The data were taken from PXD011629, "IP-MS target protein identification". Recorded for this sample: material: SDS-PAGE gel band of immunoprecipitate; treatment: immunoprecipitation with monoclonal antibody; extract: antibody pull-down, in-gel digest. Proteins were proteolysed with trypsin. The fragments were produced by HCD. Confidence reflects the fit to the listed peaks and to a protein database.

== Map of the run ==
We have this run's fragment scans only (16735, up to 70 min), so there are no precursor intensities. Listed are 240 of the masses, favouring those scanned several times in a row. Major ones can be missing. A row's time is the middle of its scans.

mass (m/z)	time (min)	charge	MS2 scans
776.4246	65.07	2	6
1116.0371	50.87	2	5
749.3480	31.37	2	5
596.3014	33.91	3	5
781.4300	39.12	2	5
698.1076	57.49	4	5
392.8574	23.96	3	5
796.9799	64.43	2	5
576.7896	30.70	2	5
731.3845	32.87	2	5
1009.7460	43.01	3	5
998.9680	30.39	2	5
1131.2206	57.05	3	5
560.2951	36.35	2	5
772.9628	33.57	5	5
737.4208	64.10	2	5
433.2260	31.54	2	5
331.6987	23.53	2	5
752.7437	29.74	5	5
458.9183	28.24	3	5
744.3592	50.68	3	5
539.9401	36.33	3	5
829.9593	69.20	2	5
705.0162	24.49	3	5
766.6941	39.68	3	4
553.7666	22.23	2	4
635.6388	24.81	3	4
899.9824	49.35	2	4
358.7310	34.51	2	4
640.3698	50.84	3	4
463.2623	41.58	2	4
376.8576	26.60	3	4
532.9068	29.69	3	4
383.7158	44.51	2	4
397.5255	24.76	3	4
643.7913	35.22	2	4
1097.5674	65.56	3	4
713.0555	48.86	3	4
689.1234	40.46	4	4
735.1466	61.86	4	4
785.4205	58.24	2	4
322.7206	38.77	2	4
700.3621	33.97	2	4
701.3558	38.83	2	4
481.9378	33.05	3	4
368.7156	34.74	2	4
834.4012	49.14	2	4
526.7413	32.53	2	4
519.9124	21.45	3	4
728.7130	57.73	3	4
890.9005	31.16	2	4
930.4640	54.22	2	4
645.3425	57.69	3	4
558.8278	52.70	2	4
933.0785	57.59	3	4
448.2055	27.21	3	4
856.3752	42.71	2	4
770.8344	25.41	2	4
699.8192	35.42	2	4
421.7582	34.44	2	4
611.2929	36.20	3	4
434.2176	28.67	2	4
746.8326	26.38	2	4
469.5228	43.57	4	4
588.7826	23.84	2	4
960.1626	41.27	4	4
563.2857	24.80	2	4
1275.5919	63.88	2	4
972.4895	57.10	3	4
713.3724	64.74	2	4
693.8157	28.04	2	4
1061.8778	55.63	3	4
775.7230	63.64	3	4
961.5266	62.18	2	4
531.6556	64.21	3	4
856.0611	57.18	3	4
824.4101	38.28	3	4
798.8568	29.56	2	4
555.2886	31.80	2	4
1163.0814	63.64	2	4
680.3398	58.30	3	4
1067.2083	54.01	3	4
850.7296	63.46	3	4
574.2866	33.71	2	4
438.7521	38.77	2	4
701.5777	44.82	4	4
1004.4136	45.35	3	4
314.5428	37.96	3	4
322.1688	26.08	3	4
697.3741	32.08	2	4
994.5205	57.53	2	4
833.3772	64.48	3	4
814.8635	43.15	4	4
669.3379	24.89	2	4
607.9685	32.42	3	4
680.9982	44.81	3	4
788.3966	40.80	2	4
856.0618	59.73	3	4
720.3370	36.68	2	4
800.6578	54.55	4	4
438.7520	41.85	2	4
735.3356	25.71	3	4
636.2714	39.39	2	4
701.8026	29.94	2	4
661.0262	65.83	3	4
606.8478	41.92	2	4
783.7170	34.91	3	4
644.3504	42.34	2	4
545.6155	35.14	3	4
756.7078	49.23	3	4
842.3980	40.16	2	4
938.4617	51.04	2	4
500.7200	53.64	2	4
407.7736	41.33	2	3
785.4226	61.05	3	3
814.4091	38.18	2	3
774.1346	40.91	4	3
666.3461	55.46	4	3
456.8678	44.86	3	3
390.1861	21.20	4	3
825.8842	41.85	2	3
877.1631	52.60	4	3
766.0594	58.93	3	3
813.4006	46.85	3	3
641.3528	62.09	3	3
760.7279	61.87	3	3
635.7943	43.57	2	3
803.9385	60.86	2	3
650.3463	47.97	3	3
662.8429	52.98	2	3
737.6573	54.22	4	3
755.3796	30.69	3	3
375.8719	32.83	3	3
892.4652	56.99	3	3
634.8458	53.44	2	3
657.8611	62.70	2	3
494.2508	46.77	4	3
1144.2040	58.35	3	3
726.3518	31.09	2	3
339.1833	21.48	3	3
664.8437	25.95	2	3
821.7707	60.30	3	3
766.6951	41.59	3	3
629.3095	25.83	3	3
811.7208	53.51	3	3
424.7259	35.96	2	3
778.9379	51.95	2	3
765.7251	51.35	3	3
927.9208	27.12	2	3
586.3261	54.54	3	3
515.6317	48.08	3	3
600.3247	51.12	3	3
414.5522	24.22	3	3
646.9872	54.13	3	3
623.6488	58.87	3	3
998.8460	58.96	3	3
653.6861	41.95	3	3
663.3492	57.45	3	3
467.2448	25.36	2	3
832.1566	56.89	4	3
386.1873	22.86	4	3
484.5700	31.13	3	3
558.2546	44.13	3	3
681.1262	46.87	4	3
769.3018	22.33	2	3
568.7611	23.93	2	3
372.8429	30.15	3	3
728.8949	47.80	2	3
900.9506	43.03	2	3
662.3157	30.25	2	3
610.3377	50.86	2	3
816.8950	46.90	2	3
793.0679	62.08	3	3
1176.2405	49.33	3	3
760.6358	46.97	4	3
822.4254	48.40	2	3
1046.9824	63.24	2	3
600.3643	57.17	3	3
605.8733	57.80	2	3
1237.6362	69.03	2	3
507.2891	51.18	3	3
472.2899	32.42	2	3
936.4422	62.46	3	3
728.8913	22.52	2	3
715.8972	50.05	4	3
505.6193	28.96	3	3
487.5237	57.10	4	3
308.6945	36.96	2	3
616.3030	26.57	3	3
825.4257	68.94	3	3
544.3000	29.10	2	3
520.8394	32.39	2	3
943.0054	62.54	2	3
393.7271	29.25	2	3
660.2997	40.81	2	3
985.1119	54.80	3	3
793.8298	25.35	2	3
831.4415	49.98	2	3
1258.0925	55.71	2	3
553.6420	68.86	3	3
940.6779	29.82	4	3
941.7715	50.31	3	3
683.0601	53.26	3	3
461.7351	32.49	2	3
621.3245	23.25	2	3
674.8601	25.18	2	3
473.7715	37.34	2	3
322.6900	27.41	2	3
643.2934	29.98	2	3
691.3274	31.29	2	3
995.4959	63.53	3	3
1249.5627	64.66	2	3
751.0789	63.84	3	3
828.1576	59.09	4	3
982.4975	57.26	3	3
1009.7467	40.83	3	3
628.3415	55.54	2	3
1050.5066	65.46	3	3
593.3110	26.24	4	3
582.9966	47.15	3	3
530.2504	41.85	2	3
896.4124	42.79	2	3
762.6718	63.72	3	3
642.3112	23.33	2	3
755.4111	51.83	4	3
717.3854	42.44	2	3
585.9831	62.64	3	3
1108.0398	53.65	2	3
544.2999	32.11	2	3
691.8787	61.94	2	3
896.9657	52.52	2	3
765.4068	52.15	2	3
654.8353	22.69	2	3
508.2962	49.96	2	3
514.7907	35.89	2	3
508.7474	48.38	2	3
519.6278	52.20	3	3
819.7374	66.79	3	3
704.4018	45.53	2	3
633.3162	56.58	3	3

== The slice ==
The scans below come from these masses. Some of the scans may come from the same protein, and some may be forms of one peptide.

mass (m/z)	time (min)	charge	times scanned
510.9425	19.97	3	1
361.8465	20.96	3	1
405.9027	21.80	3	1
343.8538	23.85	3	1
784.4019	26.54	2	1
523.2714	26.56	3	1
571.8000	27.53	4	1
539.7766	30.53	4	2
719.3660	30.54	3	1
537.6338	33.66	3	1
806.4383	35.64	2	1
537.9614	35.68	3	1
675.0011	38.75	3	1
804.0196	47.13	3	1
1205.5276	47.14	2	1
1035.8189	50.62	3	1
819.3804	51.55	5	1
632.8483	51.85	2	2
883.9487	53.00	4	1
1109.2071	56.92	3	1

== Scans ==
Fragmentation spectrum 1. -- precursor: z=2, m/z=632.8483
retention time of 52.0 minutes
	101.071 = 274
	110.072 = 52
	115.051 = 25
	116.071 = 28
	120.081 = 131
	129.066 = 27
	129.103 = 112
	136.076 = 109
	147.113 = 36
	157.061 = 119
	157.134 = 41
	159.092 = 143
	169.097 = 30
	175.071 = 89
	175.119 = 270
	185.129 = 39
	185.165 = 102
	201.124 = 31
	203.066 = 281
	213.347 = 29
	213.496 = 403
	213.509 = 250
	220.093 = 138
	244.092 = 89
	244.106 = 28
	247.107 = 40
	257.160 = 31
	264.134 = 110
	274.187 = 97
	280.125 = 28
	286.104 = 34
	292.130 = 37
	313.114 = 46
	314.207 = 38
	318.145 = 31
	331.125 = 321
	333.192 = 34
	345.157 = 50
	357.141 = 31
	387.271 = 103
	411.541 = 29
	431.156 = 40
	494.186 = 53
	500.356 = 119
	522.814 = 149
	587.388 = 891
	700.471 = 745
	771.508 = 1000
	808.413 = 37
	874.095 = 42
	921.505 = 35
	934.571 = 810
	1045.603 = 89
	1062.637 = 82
Putative peptide: SDQYAISLIVR (0.99)
Protein: WD repeat and coiled-coil-containing protein (WDCP, Q9H6R7, Homo sapiens)
Fragment assignments: y7 = 771.508; y5 = 587.388; y8 = 934.571; y6 = 700.471; b3 = 331.125; b2 = 203.066; Imm-Q = 101.071; y1 = 175.119; y9-H2O^2 = 522.814; y4 = 500.356; internal QY-CO = 264.134; Imm-Y = 136.076; y3 = 387.271; y2 = 274.187; y9-NH3 = 1045.603; internal DQ = 244.092; a2 = 175.071; y9 = 1062.637; b4 = 494.186; b3-H2O = 313.114; internal AI-CO = 157.134; internal AI = 185.129; internal ISL = 314.207; internal QY = 292.130; y2-NH3 = 257.160; internal IS = 201.124

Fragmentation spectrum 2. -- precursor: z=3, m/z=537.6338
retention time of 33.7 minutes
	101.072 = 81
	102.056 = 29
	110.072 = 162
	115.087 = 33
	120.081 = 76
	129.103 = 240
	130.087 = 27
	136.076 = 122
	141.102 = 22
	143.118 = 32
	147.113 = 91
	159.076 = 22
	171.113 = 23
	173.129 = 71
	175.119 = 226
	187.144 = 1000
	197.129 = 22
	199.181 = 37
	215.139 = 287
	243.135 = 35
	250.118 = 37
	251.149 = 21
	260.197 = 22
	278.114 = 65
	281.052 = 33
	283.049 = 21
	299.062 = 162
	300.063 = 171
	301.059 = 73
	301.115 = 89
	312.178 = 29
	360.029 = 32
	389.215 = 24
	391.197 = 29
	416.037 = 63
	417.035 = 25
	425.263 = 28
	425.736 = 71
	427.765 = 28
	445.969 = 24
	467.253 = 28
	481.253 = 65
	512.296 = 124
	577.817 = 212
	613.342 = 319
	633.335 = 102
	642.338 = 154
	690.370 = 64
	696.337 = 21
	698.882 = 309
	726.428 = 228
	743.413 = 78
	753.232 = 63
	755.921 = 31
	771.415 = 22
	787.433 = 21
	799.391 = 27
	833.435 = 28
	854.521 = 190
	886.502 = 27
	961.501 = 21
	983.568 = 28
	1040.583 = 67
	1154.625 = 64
Putative peptide: TLIENGEKITSLHR (0.99)
Protein: Nuclear pore glycoprotein p62 (NUP62, P37198, Homo sapiens)
Fragment assignments: a2 = 187.144; y5 = 613.342; y12^2 = 698.882; b2 = 215.139; y6 = 726.428; y1 = 175.119; y10^2 = 577.817; y7 = 854.521; Imm-H = 110.072; y11^2 = 642.338; y4 = 512.296; y11-H2O^2 = 633.335; internal ENG = 301.115; y9 = 1040.583; y10 = 1154.625; y12-NH3^2 = 690.370; internal IE = 243.135; y2 = 312.178; Imm-E = 102.056; y3 = 425.263; y7^2 = 427.765; y8 = 983.568; b2-H2O = 197.129; internal LH = 251.149

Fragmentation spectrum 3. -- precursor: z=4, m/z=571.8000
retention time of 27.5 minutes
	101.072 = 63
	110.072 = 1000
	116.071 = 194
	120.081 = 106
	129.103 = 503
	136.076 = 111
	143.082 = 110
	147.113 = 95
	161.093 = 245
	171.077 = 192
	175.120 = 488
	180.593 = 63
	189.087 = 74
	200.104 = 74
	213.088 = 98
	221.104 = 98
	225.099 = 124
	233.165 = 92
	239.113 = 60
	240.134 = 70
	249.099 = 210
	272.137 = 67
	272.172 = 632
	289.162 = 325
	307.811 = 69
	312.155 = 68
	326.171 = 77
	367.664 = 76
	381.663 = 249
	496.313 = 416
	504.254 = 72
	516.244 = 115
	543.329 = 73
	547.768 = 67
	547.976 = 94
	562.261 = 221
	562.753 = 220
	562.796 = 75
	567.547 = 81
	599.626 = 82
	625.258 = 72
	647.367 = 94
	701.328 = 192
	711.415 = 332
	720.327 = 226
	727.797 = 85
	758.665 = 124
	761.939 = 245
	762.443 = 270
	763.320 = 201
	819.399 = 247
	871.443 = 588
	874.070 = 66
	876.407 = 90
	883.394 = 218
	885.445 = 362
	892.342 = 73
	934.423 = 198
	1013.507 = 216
Putative peptide: HSSTPDHTSTLEPPRLPQRK (0.90)
Protein: WD repeat and coiled-coil-containing protein (WDCP, Q9H6R7, Homo sapiens)
Fragment assignments: Imm-H = 110.072; y1-H2O = 129.103; y8^2 = 496.313; y12^2 = 711.415; y13^2 13C = 762.443; b7^2 = 381.663; y13^2 = 761.939; b2 = 225.099; y1 = 147.113; p-NH3^4 = 567.547; b6 = 625.258; Imm-Q = 101.072

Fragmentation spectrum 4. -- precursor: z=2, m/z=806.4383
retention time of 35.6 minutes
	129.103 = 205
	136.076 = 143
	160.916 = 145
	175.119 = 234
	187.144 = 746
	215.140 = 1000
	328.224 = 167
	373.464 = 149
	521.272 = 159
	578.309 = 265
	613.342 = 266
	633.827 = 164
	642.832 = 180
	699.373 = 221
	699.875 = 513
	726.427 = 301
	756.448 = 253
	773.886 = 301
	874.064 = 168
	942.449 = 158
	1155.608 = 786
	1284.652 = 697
Relative to scan 2, this peptide measures about 0.98 Da heavier. Recurring here: scan 2's b2, y1, y5 and y6. Shifted by that mass, divided by the ion's charge: that scan's y10 to 1155.608, y10^2 to 578.309, y11^2 to 642.832, y12^2 to 699.373.
Putative peptide: TLIEN(deam)GEKITSLHR (0.70)
Protein: Nuclear pore glycoprotein p62 (NUP62, P37198, Homo sapiens), if the peptide is right
Fragment assignments: b2 = 215.140; y10 = 1155.608; a2 = 187.144; y11 = 1284.652; y6 = 726.427; y5 = 613.342; y10^2 = 578.309; y1 = 175.119; y12^2 = 699.373; y11^2 = 642.832; b3 = 328.224; y11-H2O^2 = 633.827

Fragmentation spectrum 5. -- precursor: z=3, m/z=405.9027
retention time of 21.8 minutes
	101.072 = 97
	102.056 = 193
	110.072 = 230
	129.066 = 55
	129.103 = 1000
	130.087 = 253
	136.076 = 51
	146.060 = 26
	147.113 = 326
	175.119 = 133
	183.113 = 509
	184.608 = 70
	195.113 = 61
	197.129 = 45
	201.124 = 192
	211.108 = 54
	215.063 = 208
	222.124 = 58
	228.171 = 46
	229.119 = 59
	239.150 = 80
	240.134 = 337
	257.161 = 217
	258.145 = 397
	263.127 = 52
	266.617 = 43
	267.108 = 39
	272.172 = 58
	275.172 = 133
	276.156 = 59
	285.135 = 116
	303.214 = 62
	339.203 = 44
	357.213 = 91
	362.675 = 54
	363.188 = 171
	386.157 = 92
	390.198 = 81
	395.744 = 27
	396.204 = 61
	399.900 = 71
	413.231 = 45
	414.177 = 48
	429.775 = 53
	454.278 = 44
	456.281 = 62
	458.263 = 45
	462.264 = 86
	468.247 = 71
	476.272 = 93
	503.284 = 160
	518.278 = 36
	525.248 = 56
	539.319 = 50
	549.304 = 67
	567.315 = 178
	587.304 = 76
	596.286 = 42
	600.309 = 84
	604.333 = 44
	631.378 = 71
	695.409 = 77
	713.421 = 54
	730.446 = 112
Putative peptide: EVEKVKLDQK (0.99)
Protein: Nuclear pore glycoprotein p62 (NUP62, P37198, Homo sapiens)
Fragment assignments: y1-H2O = 129.103; y2-NH3 = 258.145; y1 = 147.113; y1-NH3 = 130.087; y2-H2O = 257.161; a1 = 102.056; a2 = 201.124; b5-H2O = 567.315; y4 = 503.284; y2 = 275.172; y6 = 730.446; Imm-Q = 101.072; b6^2 = 357.213; b8-H2O^2 = 462.264; y3 = 390.198; b6-H2O = 695.409; p-H2O^3 = 399.900; b4-H2O = 468.247; y5 = 631.378; internal VEKV = 456.281; b2 = 229.119; b2-H2O = 211.108; b6 = 713.421; y7^2 = 429.775
Another precursor seems to contribute: KFHEAQLSEK [z=3] - y2 = 276.156; y3 = 363.188; b3 = 413.231; y4 = 476.272; y5 = 604.333

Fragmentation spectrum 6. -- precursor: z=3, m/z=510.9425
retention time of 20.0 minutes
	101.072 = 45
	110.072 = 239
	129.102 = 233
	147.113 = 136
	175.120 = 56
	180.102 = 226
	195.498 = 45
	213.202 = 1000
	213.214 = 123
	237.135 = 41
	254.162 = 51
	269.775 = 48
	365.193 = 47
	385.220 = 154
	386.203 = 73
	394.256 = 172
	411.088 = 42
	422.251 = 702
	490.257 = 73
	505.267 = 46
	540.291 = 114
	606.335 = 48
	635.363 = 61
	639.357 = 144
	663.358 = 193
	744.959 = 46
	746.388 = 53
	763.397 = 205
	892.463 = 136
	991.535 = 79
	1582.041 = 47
Putative peptide: RPPAPSGTQVHQQK (0.99)
Protein: T-cell surface antigen CD2 (CD2, P06729, Homo sapiens)
Fragment assignments: b4 = 422.251; Imm-H = 110.072; y1-H2O = 129.102; b7 = 663.358; a4 = 394.256; y3-H2O = 385.220; y5 = 639.357; y1 = 147.113; b9 = 892.463; y4 = 540.291; b10 = 991.535; y3-NH3 = 386.203; a7 = 635.363; b8-H2O = 746.388; b2 = 254.162; b6 = 606.335; internal QVH = 365.193; p-NH3^3 = 505.267; Imm-Q = 101.072; b2-NH3 = 237.135

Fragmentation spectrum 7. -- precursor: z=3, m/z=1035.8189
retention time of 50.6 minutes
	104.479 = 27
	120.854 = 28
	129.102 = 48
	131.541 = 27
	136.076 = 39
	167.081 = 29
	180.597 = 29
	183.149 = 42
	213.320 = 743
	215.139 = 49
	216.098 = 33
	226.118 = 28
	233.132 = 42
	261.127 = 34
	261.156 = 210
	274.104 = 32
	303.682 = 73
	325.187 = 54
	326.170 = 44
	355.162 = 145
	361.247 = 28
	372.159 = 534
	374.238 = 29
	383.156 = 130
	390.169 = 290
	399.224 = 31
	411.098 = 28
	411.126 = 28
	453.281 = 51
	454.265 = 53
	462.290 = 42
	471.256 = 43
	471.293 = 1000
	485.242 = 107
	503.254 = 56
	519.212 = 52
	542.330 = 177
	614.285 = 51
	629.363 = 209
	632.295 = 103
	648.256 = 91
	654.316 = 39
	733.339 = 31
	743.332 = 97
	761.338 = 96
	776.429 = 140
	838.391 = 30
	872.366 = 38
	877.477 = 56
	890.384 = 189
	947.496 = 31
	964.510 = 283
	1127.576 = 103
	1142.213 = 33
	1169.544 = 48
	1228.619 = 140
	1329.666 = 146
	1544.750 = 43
Putative peptide: EIM(ox)LEEEPSITSGESQTTYSTFSAPLNK (0.99)
Protein: WD repeat and coiled-coil-containing protein (WDCP, Q9H6R7, Homo sapiens)
Fragment assignments: y4 = 471.293; b3-H2O = 372.159; b3 = 390.169; y9 = 964.510; y2 = 261.156; y6 = 629.363; b7 = 890.384; y5 = 542.330; y12 = 1329.666; y7 = 776.429; y11 = 1228.619; b4-H2O = 485.242; y10 = 1127.576; b5 = 632.295; b6-H2O = 743.332; b6 = 761.338; b4 = 503.254; y8 = 877.477; internal PLN = 325.187; y4-NH3 = 454.265; internal M(ox)LEE = 519.212; y4-H2O = 453.281; b5-H2O = 614.285; a2 = 215.139; b10-H2O = 1169.544; y1-H2O = 129.102; b3-CH4SO = 326.170; y14 = 1544.750; internal IM(ox)-CO = 233.132; Imm-Y = 136.076; b7-H2O = 872.366; internal IM(ox) = 261.127; internal SQ = 216.098; internal SGE = 274.104; internal PSIT = 399.224; a6 = 733.339; y3 = 374.238

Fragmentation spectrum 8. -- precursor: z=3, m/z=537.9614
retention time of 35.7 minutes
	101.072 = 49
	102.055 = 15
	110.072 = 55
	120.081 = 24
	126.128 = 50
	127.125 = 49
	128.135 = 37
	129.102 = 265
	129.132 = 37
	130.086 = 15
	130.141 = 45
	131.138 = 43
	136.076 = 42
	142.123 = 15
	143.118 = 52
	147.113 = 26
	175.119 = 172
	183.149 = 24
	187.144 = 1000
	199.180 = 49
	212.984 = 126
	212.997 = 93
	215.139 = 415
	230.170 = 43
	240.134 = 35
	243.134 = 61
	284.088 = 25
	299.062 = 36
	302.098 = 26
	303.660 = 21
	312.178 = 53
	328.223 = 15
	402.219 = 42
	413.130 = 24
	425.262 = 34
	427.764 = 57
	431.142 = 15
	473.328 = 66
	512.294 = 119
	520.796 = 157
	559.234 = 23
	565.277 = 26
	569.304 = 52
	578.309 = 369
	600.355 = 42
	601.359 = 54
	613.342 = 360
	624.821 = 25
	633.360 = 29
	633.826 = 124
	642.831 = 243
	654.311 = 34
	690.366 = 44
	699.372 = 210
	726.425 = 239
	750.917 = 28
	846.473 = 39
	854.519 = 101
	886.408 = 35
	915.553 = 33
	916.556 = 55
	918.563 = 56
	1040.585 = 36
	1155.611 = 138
Relative to scan 2, the neutral mass is about 0.98 Da heavier. Recurring here: scan 2's y2, y3, y4, y5, y6, y7, y7^2 and y9. Shifted by that mass, divided by the ion's charge: that scan's y10 to 1155.611, y10^2 to 578.309, y11^2 to 642.831, y12^2 to 699.372.
Putative peptide: TLIEN(deam)GEKITSLHR (0.99)
Protein: Nuclear pore glycoprotein p62 (NUP62, P37198, Homo sapiens)
Fragment assignments: a2 = 187.144; b2 = 215.139; y10^2 = 578.309; y5 = 613.342; y11^2 = 642.831; y6 = 726.425; y12^2 = 699.372; y1 = 175.119; y9^2 = 520.796; y10 = 1155.611; y11-H2O^2 = 633.826; y4 = 512.294; y7 = 854.519; internal IE = 243.134; y7^2 = 427.764; Imm-H = 110.072; y2 = 312.178; y10-H2O^2 = 569.304; y12-H2O^2 = 690.366; y9 = 1040.585; y3 = 425.262; internal EN(deam)G = 302.098; internal EN(deam)G-H2O = 284.088; b3 = 328.223; internal EN(deam)GE = 431.142; Imm-E = 102.055

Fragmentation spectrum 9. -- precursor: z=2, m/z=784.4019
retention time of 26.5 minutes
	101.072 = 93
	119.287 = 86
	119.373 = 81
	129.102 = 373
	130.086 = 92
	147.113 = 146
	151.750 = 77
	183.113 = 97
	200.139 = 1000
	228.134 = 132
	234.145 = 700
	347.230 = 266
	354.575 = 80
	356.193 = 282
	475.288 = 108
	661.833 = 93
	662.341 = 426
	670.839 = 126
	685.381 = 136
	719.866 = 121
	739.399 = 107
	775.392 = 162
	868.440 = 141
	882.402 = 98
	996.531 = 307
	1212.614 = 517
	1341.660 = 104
Putative peptide: NLQSEKETYQLSK (0.99)
Protein: WD repeat and coiled-coil-containing protein (WDCP, Q9H6R7, Homo sapiens)
Fragment assignments: a2 = 200.139; y2 = 234.145; y10 = 1212.614; y1-H2O = 129.102; y8 = 996.531; b3 = 356.193; y3 = 347.230; p-H2O^2 = 775.392; y1 = 147.113; y7 = 868.440; b2 = 228.134; y11^2 = 670.839; y4 = 475.288; y6 = 739.399; Imm-Q = 101.072; y11-H2O^2 = 661.833; y1-NH3 = 130.086

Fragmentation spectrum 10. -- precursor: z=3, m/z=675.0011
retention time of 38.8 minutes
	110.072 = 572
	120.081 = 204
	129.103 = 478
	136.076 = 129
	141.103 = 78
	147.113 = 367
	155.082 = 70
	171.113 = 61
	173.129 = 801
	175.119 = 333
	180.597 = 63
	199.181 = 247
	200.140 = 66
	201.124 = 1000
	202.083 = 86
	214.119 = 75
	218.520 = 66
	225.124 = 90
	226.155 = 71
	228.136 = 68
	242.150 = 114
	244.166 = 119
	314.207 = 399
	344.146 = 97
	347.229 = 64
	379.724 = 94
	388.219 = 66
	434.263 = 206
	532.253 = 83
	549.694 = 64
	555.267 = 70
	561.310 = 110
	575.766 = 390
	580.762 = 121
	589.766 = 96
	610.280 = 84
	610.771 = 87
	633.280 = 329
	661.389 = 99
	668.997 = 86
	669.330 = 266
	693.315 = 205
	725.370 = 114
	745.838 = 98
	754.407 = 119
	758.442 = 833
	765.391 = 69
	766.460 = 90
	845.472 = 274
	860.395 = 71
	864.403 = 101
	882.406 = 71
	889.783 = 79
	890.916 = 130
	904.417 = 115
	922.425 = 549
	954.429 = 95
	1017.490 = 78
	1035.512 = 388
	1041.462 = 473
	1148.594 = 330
Putative peptide: SDVFRDSFSHSPGAVSSLK (0.99)
Protein: WD repeat and coiled-coil-containing protein (WDCP, Q9H6R7, Homo sapiens)
Fragment assignments: y8 = 758.442; Imm-H = 110.072; y1-H2O = 129.103; b9 = 1041.462; y1 = 147.113; b11^2 = 633.280; y9 = 845.472; p-NH3^3 = 669.330; y4 = 434.263; Imm-F = 120.081; b10-H2O^2 = 580.762; y7 = 661.389; b14^2 = 745.838; b10^2 = 589.766; b8 = 954.429; y8^2 = 379.724; p-H2O^3 = 668.997; b17^2 = 882.406; internal GAV = 228.136; y3 = 347.229

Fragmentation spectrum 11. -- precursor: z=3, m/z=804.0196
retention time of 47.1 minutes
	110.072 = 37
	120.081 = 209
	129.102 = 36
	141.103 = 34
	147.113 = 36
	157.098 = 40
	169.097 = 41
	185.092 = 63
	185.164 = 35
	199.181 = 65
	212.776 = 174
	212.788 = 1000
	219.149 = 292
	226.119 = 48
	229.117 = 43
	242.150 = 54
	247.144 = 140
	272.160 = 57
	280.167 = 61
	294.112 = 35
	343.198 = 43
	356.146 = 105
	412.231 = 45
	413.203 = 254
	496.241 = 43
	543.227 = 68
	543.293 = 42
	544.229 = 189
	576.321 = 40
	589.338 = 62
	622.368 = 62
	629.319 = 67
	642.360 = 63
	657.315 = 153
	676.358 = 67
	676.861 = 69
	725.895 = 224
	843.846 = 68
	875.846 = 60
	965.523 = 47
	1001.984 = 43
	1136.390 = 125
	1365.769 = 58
Putative peptide: VFTGLAAPSLDTTGC(cam)C(cam)NHVDGM(ox)A (0.60)
Protein: WD repeat and coiled-coil-containing protein (WDCP, Q9H6R7, Homo sapiens), if the peptide is right
Fragment assignments: a2 = 219.149; internal PSLD = 413.203; Imm-F = 120.081; b2 = 247.144; y10 = 1136.390; y16-CH4SO^2 = 843.846; b7-H2O = 642.360; b6 = 589.338; y16^2 = 875.846; internal TGL = 272.160; internal GLA = 242.150; internal TGLA = 343.198; Imm-H = 110.072; y3 = 294.112

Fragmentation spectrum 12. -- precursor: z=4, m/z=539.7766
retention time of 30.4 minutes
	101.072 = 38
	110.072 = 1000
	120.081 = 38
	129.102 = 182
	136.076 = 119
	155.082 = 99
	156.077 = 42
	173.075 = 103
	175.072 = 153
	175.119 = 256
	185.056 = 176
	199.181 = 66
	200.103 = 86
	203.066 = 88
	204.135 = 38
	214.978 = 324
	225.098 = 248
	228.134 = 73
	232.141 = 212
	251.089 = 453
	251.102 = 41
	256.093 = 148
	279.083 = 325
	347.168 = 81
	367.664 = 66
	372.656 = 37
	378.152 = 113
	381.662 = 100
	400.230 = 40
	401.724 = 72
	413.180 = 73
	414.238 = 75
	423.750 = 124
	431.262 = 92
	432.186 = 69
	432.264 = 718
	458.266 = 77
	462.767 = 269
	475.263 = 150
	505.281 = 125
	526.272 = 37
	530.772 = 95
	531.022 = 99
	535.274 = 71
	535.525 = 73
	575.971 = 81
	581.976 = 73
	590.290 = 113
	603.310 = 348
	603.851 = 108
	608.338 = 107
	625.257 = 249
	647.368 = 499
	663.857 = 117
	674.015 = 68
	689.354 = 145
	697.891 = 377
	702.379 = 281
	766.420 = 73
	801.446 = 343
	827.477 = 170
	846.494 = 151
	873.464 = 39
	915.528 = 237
Compared with scan 3, this peptide measures about 128.09 Da lighter. The peaks in common include that scan's b2, b6 and b7^2. Moved by the same mass, divided by the ion's charge: scan 3's y8^2 to 432.264 (y7^2 here), y12^2 to 647.368 (y11^2 here), y13^2 to 697.891 (y12^2 here).
Putative peptide: HSSTPDHTSTLEPPRLPQR (0.99)
Protein: WD repeat and coiled-coil-containing protein (WDCP, Q9H6R7, Homo sapiens)
Fragment assignments: Imm-H = 110.072; y7^2 = 432.264; y11^2 = 647.368; y12^2 = 697.891; y1 = 175.119; b6 = 625.257; b2 = 225.098; internal SS = 175.072; y7-NH3 = 846.494; y7-NH3^2 = 423.750; y10^2 = 603.851; b7^2 = 381.662; y13^2 = 766.420; y15^3 = 581.976; p-NH3^4 = 535.525; b4 = 413.180; p-H2O^4 = 535.274; b8^2 = 432.186; y3 = 400.230; Imm-Q = 101.072; b7-H2O^2 = 372.656

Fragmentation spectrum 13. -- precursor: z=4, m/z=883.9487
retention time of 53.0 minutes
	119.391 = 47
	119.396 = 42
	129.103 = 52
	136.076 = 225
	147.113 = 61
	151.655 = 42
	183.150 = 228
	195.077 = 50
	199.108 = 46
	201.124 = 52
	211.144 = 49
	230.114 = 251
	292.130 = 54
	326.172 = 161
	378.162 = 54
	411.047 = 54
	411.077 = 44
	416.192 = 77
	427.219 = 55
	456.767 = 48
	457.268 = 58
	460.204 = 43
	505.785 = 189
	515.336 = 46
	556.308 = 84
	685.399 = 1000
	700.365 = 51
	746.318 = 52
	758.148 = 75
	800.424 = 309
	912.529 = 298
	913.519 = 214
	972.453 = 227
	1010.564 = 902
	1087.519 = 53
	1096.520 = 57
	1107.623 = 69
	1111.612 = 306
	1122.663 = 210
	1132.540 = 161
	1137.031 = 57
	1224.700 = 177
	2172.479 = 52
Putative peptide: AQAAGTADATDEAPLLLASSAAGSTPSPPGSAPRRNR (0.60)
Protein: Major facilitator superfamily (MFS) profile domain-containing protein (A0A804NJZ2, Zea mays), if the peptide is right
Fragment assignments: y9 = 1010.564; internal AGT = 230.114; y8 = 913.519; y9^2 = 505.785; y10 = 1107.623; y4^3 = 201.124

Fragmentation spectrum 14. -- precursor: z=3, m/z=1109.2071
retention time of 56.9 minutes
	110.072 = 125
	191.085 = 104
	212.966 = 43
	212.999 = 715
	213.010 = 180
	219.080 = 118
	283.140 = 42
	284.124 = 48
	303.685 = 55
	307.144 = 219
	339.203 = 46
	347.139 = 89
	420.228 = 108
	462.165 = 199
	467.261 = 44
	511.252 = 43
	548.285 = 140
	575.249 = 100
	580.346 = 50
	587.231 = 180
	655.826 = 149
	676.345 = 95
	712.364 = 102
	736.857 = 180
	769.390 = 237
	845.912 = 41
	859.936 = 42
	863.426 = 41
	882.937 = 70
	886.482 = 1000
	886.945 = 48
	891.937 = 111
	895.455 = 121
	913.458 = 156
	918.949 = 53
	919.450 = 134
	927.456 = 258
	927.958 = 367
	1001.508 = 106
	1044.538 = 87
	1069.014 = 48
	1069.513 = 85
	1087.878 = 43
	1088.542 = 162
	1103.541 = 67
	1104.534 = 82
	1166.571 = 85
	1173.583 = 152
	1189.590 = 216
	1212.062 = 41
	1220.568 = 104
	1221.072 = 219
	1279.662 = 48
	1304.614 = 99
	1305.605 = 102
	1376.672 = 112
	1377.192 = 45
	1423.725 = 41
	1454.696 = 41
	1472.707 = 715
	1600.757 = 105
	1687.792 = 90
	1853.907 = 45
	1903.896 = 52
Putative peptide: M(ox)AQDLKDIIEHLNTSGAPADTSDPLQQIC(cam)K (0.99)
Protein: Nuclear pore glycoprotein p62 (NUP62, P37198, Homo sapiens)
Fragment assignments: y7 = 886.482; y13 = 1472.707; b17^2 13C = 927.958; b17^2 = 927.456; b13^2 = 769.390; y2 = 307.144; b23^2 13C = 1221.072; y10 = 1189.590; b4 = 462.165; internal PADTSD = 587.231; y13^2 = 736.857; y9 = 1088.542; b10 = 1173.583; b11^2 = 655.826; y4 = 548.285; Imm-H = 110.072; b2 = 219.080; b16^2 = 891.937; y3 = 420.228; y8 = 1001.508; y15 = 1600.757; b23^2 = 1220.568; a2 = 191.085; b12^2 = 712.364; b5 = 575.249; y11 = 1304.614; y5 = 676.345; y16 = 1687.792; b3 = 347.139; b9 = 1044.538; b20^2 13C = 1069.513; b16-H2O^2 = 882.937; b17-NH3^2 = 918.949; internal PLQQI = 580.346; b20^2 = 1069.014; internal PAD = 284.124; internal PLQ = 339.203; b17 = 1853.907; internal PLQQ = 467.261; p-CH4SO^3 = 1087.878; b5-CH4SO = 511.252; b3-CH4SO = 283.140; b15^2 = 863.426; b23-NH3^2 = 1212.062; b12 = 1423.725; y13-H2O = 1454.696

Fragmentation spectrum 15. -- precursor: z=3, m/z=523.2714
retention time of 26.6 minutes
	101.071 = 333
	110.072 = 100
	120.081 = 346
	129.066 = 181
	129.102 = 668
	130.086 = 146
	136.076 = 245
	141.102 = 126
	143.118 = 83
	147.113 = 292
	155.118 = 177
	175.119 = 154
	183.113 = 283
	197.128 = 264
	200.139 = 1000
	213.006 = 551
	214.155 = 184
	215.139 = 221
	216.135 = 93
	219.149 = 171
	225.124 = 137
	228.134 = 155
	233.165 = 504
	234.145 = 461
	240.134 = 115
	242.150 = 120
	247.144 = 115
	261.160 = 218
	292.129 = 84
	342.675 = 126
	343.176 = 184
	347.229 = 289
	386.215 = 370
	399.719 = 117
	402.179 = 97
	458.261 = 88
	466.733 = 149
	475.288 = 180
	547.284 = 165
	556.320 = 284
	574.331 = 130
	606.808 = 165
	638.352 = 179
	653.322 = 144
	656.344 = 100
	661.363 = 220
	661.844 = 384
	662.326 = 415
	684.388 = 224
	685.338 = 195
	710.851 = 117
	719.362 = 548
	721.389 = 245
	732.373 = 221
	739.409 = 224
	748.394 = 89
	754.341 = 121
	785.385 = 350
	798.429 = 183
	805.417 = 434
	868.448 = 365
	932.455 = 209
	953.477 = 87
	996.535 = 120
Same neutral mass as scan 9, at another charge and at about the same time. The peaks in common include scan 9's b2, y1, y2, y3, y4, y7 and y8.
Putative peptide: NLQSEKETYQLSK (0.99)
Protein: WD repeat and coiled-coil-containing protein (WDCP, Q9H6R7, Homo sapiens)
Fragment assignments: a2 = 200.139; y1-H2O = 129.102; y2 = 234.145; y11-NH3^2 = 662.326; y7 = 868.448; Imm-Q = 101.071; y1 = 147.113; y3 = 347.229; Imm-Y = 136.076; y6-H2O = 721.389; y4 = 475.288; y5 = 638.352; y10^2 = 606.808; b2 = 228.134; y1-NH3 = 130.086; y8 = 996.535; y2-H2O = 216.135; y4-NH3 = 458.261

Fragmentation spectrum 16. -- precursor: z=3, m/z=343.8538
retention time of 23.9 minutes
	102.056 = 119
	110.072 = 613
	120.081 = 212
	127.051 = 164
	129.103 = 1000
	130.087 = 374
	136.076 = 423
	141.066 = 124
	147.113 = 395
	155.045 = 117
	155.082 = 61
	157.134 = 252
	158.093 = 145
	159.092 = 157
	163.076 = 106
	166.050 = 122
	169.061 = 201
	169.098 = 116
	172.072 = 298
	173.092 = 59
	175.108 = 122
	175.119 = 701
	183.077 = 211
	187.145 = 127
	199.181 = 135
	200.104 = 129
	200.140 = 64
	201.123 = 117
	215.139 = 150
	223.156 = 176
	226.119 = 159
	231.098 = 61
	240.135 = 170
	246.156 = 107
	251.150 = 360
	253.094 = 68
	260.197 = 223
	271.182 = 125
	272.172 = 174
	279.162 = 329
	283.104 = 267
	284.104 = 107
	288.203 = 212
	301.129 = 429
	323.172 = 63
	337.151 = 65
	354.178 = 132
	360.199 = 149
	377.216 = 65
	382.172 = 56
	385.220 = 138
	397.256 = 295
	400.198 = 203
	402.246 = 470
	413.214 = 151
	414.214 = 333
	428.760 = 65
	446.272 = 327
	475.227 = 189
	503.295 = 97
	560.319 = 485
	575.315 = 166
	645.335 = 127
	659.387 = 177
Putative peptide: AQGNVYHLK (0.95)
Protein: LIM domain transcription factor LMO4 (LMO4, P61968, Homo sapiens)
Fragment assignments: y1-H2O = 129.103; Imm-H = 110.072; y4 = 560.319; Imm-Y = 136.076; y1 = 147.113; y1-NH3 = 130.087; internal YHL = 414.214; y3 = 397.256; y2 = 260.197; b2-NH3 = 183.077; internal VYH = 400.198; y5 = 659.387; b2 = 200.104

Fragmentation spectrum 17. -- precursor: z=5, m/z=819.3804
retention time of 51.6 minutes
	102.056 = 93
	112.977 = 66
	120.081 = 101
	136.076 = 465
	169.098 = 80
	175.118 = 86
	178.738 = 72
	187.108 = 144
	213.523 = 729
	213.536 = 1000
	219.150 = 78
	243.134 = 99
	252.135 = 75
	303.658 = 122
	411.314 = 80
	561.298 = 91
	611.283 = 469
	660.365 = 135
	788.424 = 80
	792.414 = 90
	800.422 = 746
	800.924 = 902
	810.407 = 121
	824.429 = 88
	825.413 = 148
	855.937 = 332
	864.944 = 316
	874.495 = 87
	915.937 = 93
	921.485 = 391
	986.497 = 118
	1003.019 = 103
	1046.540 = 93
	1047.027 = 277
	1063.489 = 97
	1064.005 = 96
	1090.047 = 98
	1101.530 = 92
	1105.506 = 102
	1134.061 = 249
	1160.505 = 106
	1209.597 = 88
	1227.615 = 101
Putative peptide: SM(ox)DKEATDSETNSEVSVSSSYLEPLDLTHIHFNQHK with an M+1 precursor (0.50) or SM(ox)DKEATDSETN(deam)SEVSVSSSYLEPLDLTHIHFNQHK (0.05)
The extra dalton could be deamidation or an isotope peak.
Protein: WD repeat and coiled-coil-containing protein (WDCP, Q9H6R7, Homo sapiens), if the peptide is right
Fragment assignments, assuming the first: y13^2 13C = 800.924; y13^2 = 800.422; Imm-Y = 136.076; y15^2 = 921.485; y14-H2O^2 = 855.937; y14^2 = 864.944; y6 = 810.407; y16^2 = 1003.019; Imm-F = 120.081; y18^2 = 1090.047; Imm-E = 102.056; y17^2 = 1046.540

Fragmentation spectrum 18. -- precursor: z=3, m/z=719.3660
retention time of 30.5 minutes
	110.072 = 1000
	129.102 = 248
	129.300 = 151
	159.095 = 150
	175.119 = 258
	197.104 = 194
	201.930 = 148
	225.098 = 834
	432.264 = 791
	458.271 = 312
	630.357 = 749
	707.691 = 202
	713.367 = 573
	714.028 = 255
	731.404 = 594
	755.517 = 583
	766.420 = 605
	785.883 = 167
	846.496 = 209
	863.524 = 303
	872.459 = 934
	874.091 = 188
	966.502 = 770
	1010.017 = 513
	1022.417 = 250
Same neutral mass as scan 12, in a different charge state and at about the same time. The peaks in common include that scan's b2, y1, y7^2 and y13^2.
Putative peptide: HSSTPDHTSTLEPPRLPQR (0.90)
Protein: WD repeat and coiled-coil-containing protein (WDCP, Q9H6R7, Homo sapiens)
Fragment assignments: Imm-H = 110.072; y15^2 = 872.459; b2 = 225.098; y7^2 = 432.264; y17^2 = 966.502; y13^2 = 766.420; p-H2O^3 = 713.367; y18^2 = 1010.017; y7 = 863.524; y1 = 175.119; y7-NH3 = 846.496; a2 = 197.104

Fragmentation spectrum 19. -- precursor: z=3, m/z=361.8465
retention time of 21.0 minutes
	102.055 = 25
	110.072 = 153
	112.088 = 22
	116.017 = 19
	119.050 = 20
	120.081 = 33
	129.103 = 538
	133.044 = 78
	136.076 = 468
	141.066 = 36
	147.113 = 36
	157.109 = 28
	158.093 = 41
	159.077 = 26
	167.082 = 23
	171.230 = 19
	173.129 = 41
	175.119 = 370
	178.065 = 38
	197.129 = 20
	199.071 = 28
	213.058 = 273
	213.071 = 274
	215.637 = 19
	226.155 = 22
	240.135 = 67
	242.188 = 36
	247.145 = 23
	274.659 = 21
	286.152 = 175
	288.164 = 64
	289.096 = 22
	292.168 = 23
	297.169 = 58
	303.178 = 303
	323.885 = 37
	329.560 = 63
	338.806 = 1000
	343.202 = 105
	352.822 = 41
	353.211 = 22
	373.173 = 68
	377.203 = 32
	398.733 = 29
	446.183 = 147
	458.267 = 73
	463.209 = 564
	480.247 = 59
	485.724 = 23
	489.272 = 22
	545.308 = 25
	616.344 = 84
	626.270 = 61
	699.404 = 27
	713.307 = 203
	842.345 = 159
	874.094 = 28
Putative peptide: LKESYC(cam)QR (0.99)
Protein: Small ubiquitin-related modifier 1 (SUMO1, P63165, Homo sapiens)
Fragment assignments: y3 = 463.209; Imm-Y = 136.076; y1 = 175.119; y2 = 303.178; y5 = 713.307; y2-NH3 = 286.152; y6 = 842.345; y3-NH3 = 446.183; Imm-C(cam) = 133.044; b4 = 458.267; y4 = 626.270; y1-NH3 = 158.093; b2 = 242.188; y1-H2O = 157.109; Imm-E = 102.055; y7^2 = 485.724; Imm-R-NH3 = 112.088; b3-H2O = 353.211; internal C(cam)Q = 289.096

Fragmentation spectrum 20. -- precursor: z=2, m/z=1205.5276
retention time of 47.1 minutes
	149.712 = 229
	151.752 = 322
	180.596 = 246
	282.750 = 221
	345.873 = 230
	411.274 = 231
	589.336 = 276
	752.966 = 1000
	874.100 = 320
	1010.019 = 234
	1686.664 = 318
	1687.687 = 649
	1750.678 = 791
Putative peptide: VFTGLAAPSLDTTGC(cam)C(cam)NHVDGM(ox)A (0.60)
Protein: WD repeat and coiled-coil-containing protein (WDCP, Q9H6R7, Homo sapiens), if the peptide is right
Fragment assignments: y16 = 1750.678; b6 = 589.336

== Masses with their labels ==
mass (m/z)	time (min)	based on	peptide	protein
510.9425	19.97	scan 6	RPPAPSGTQVHQQK	CD2
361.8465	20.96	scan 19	LKESYC(cam)QR	SUMO1
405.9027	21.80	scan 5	EVEKVKLDQK	NUP62
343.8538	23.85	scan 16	AQGNVYHLK	LMO4
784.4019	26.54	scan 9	NLQSEKETYQLSK	WDCP
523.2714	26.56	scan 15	NLQSEKETYQLSK	WDCP
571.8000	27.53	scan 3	HSSTPDHTSTLEPPRLPQRK	WDCP
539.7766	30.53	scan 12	HSSTPDHTSTLEPPRLPQR	WDCP
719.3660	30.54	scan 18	HSSTPDHTSTLEPPRLPQR	WDCP
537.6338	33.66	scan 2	TLIENGEKITSLHR	NUP62
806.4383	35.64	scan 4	TLIEN(deam)GEKITSLHR (uncertain)	NUP62, if the peptide is right
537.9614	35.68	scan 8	TLIEN(deam)GEKITSLHR	NUP62
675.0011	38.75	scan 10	SDVFRDSFSHSPGAVSSLK	WDCP
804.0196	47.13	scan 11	VFTGLAAPSLDTTGC(cam)C(cam)NHVDGM(ox)A (uncertain)	WDCP, if the peptide is right
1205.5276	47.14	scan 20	VFTGLAAPSLDTTGC(cam)C(cam)NHVDGM(ox)A (uncertain)	WDCP, if the peptide is right
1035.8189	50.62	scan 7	EIM(ox)LEEEPSITSGESQTTYSTFSAPLNK	WDCP
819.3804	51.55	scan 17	SM(ox)DKEATDSETNSEVSVSSSYLEPLDLTHIHFNQHK with an M+1 precursor (uncertain)	WDCP, if the peptide is right
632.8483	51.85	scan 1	SDQYAISLIVR	WDCP
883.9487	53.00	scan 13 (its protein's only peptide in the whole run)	AQAAGTADATDEAPLLLASSAAGSTPSPPGSAPRRNR (uncertain)	Major facilitator superfamily (MFS) profile domain-containing protein (A0A804NJZ2), if the peptide is right (rests on one peptide)
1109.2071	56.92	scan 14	M(ox)AQDLKDIIEHLNTSGAPADTSDPLQQIC(cam)K	NUP62

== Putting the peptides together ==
- Scans 1, 3, 7, 9, 10, 12, 15 and 18: 6 peptides of WD repeat and coiled-coil-containing protein (WDCP, Q9H6R7, Homo sapiens). These scans cover residues 419-457, 527-559 and 680-698 of its 721 residues. Scans 11, 17 and 20 may belong here too.
- Scans 2, 5, 8 and 14: 3 peptides of Nuclear pore glycoprotein p62 (NUP62, P37198, Homo sapiens). These scans cover residues 364-387 and 447-476 of its 522 residues. Scan 4 may belong here too.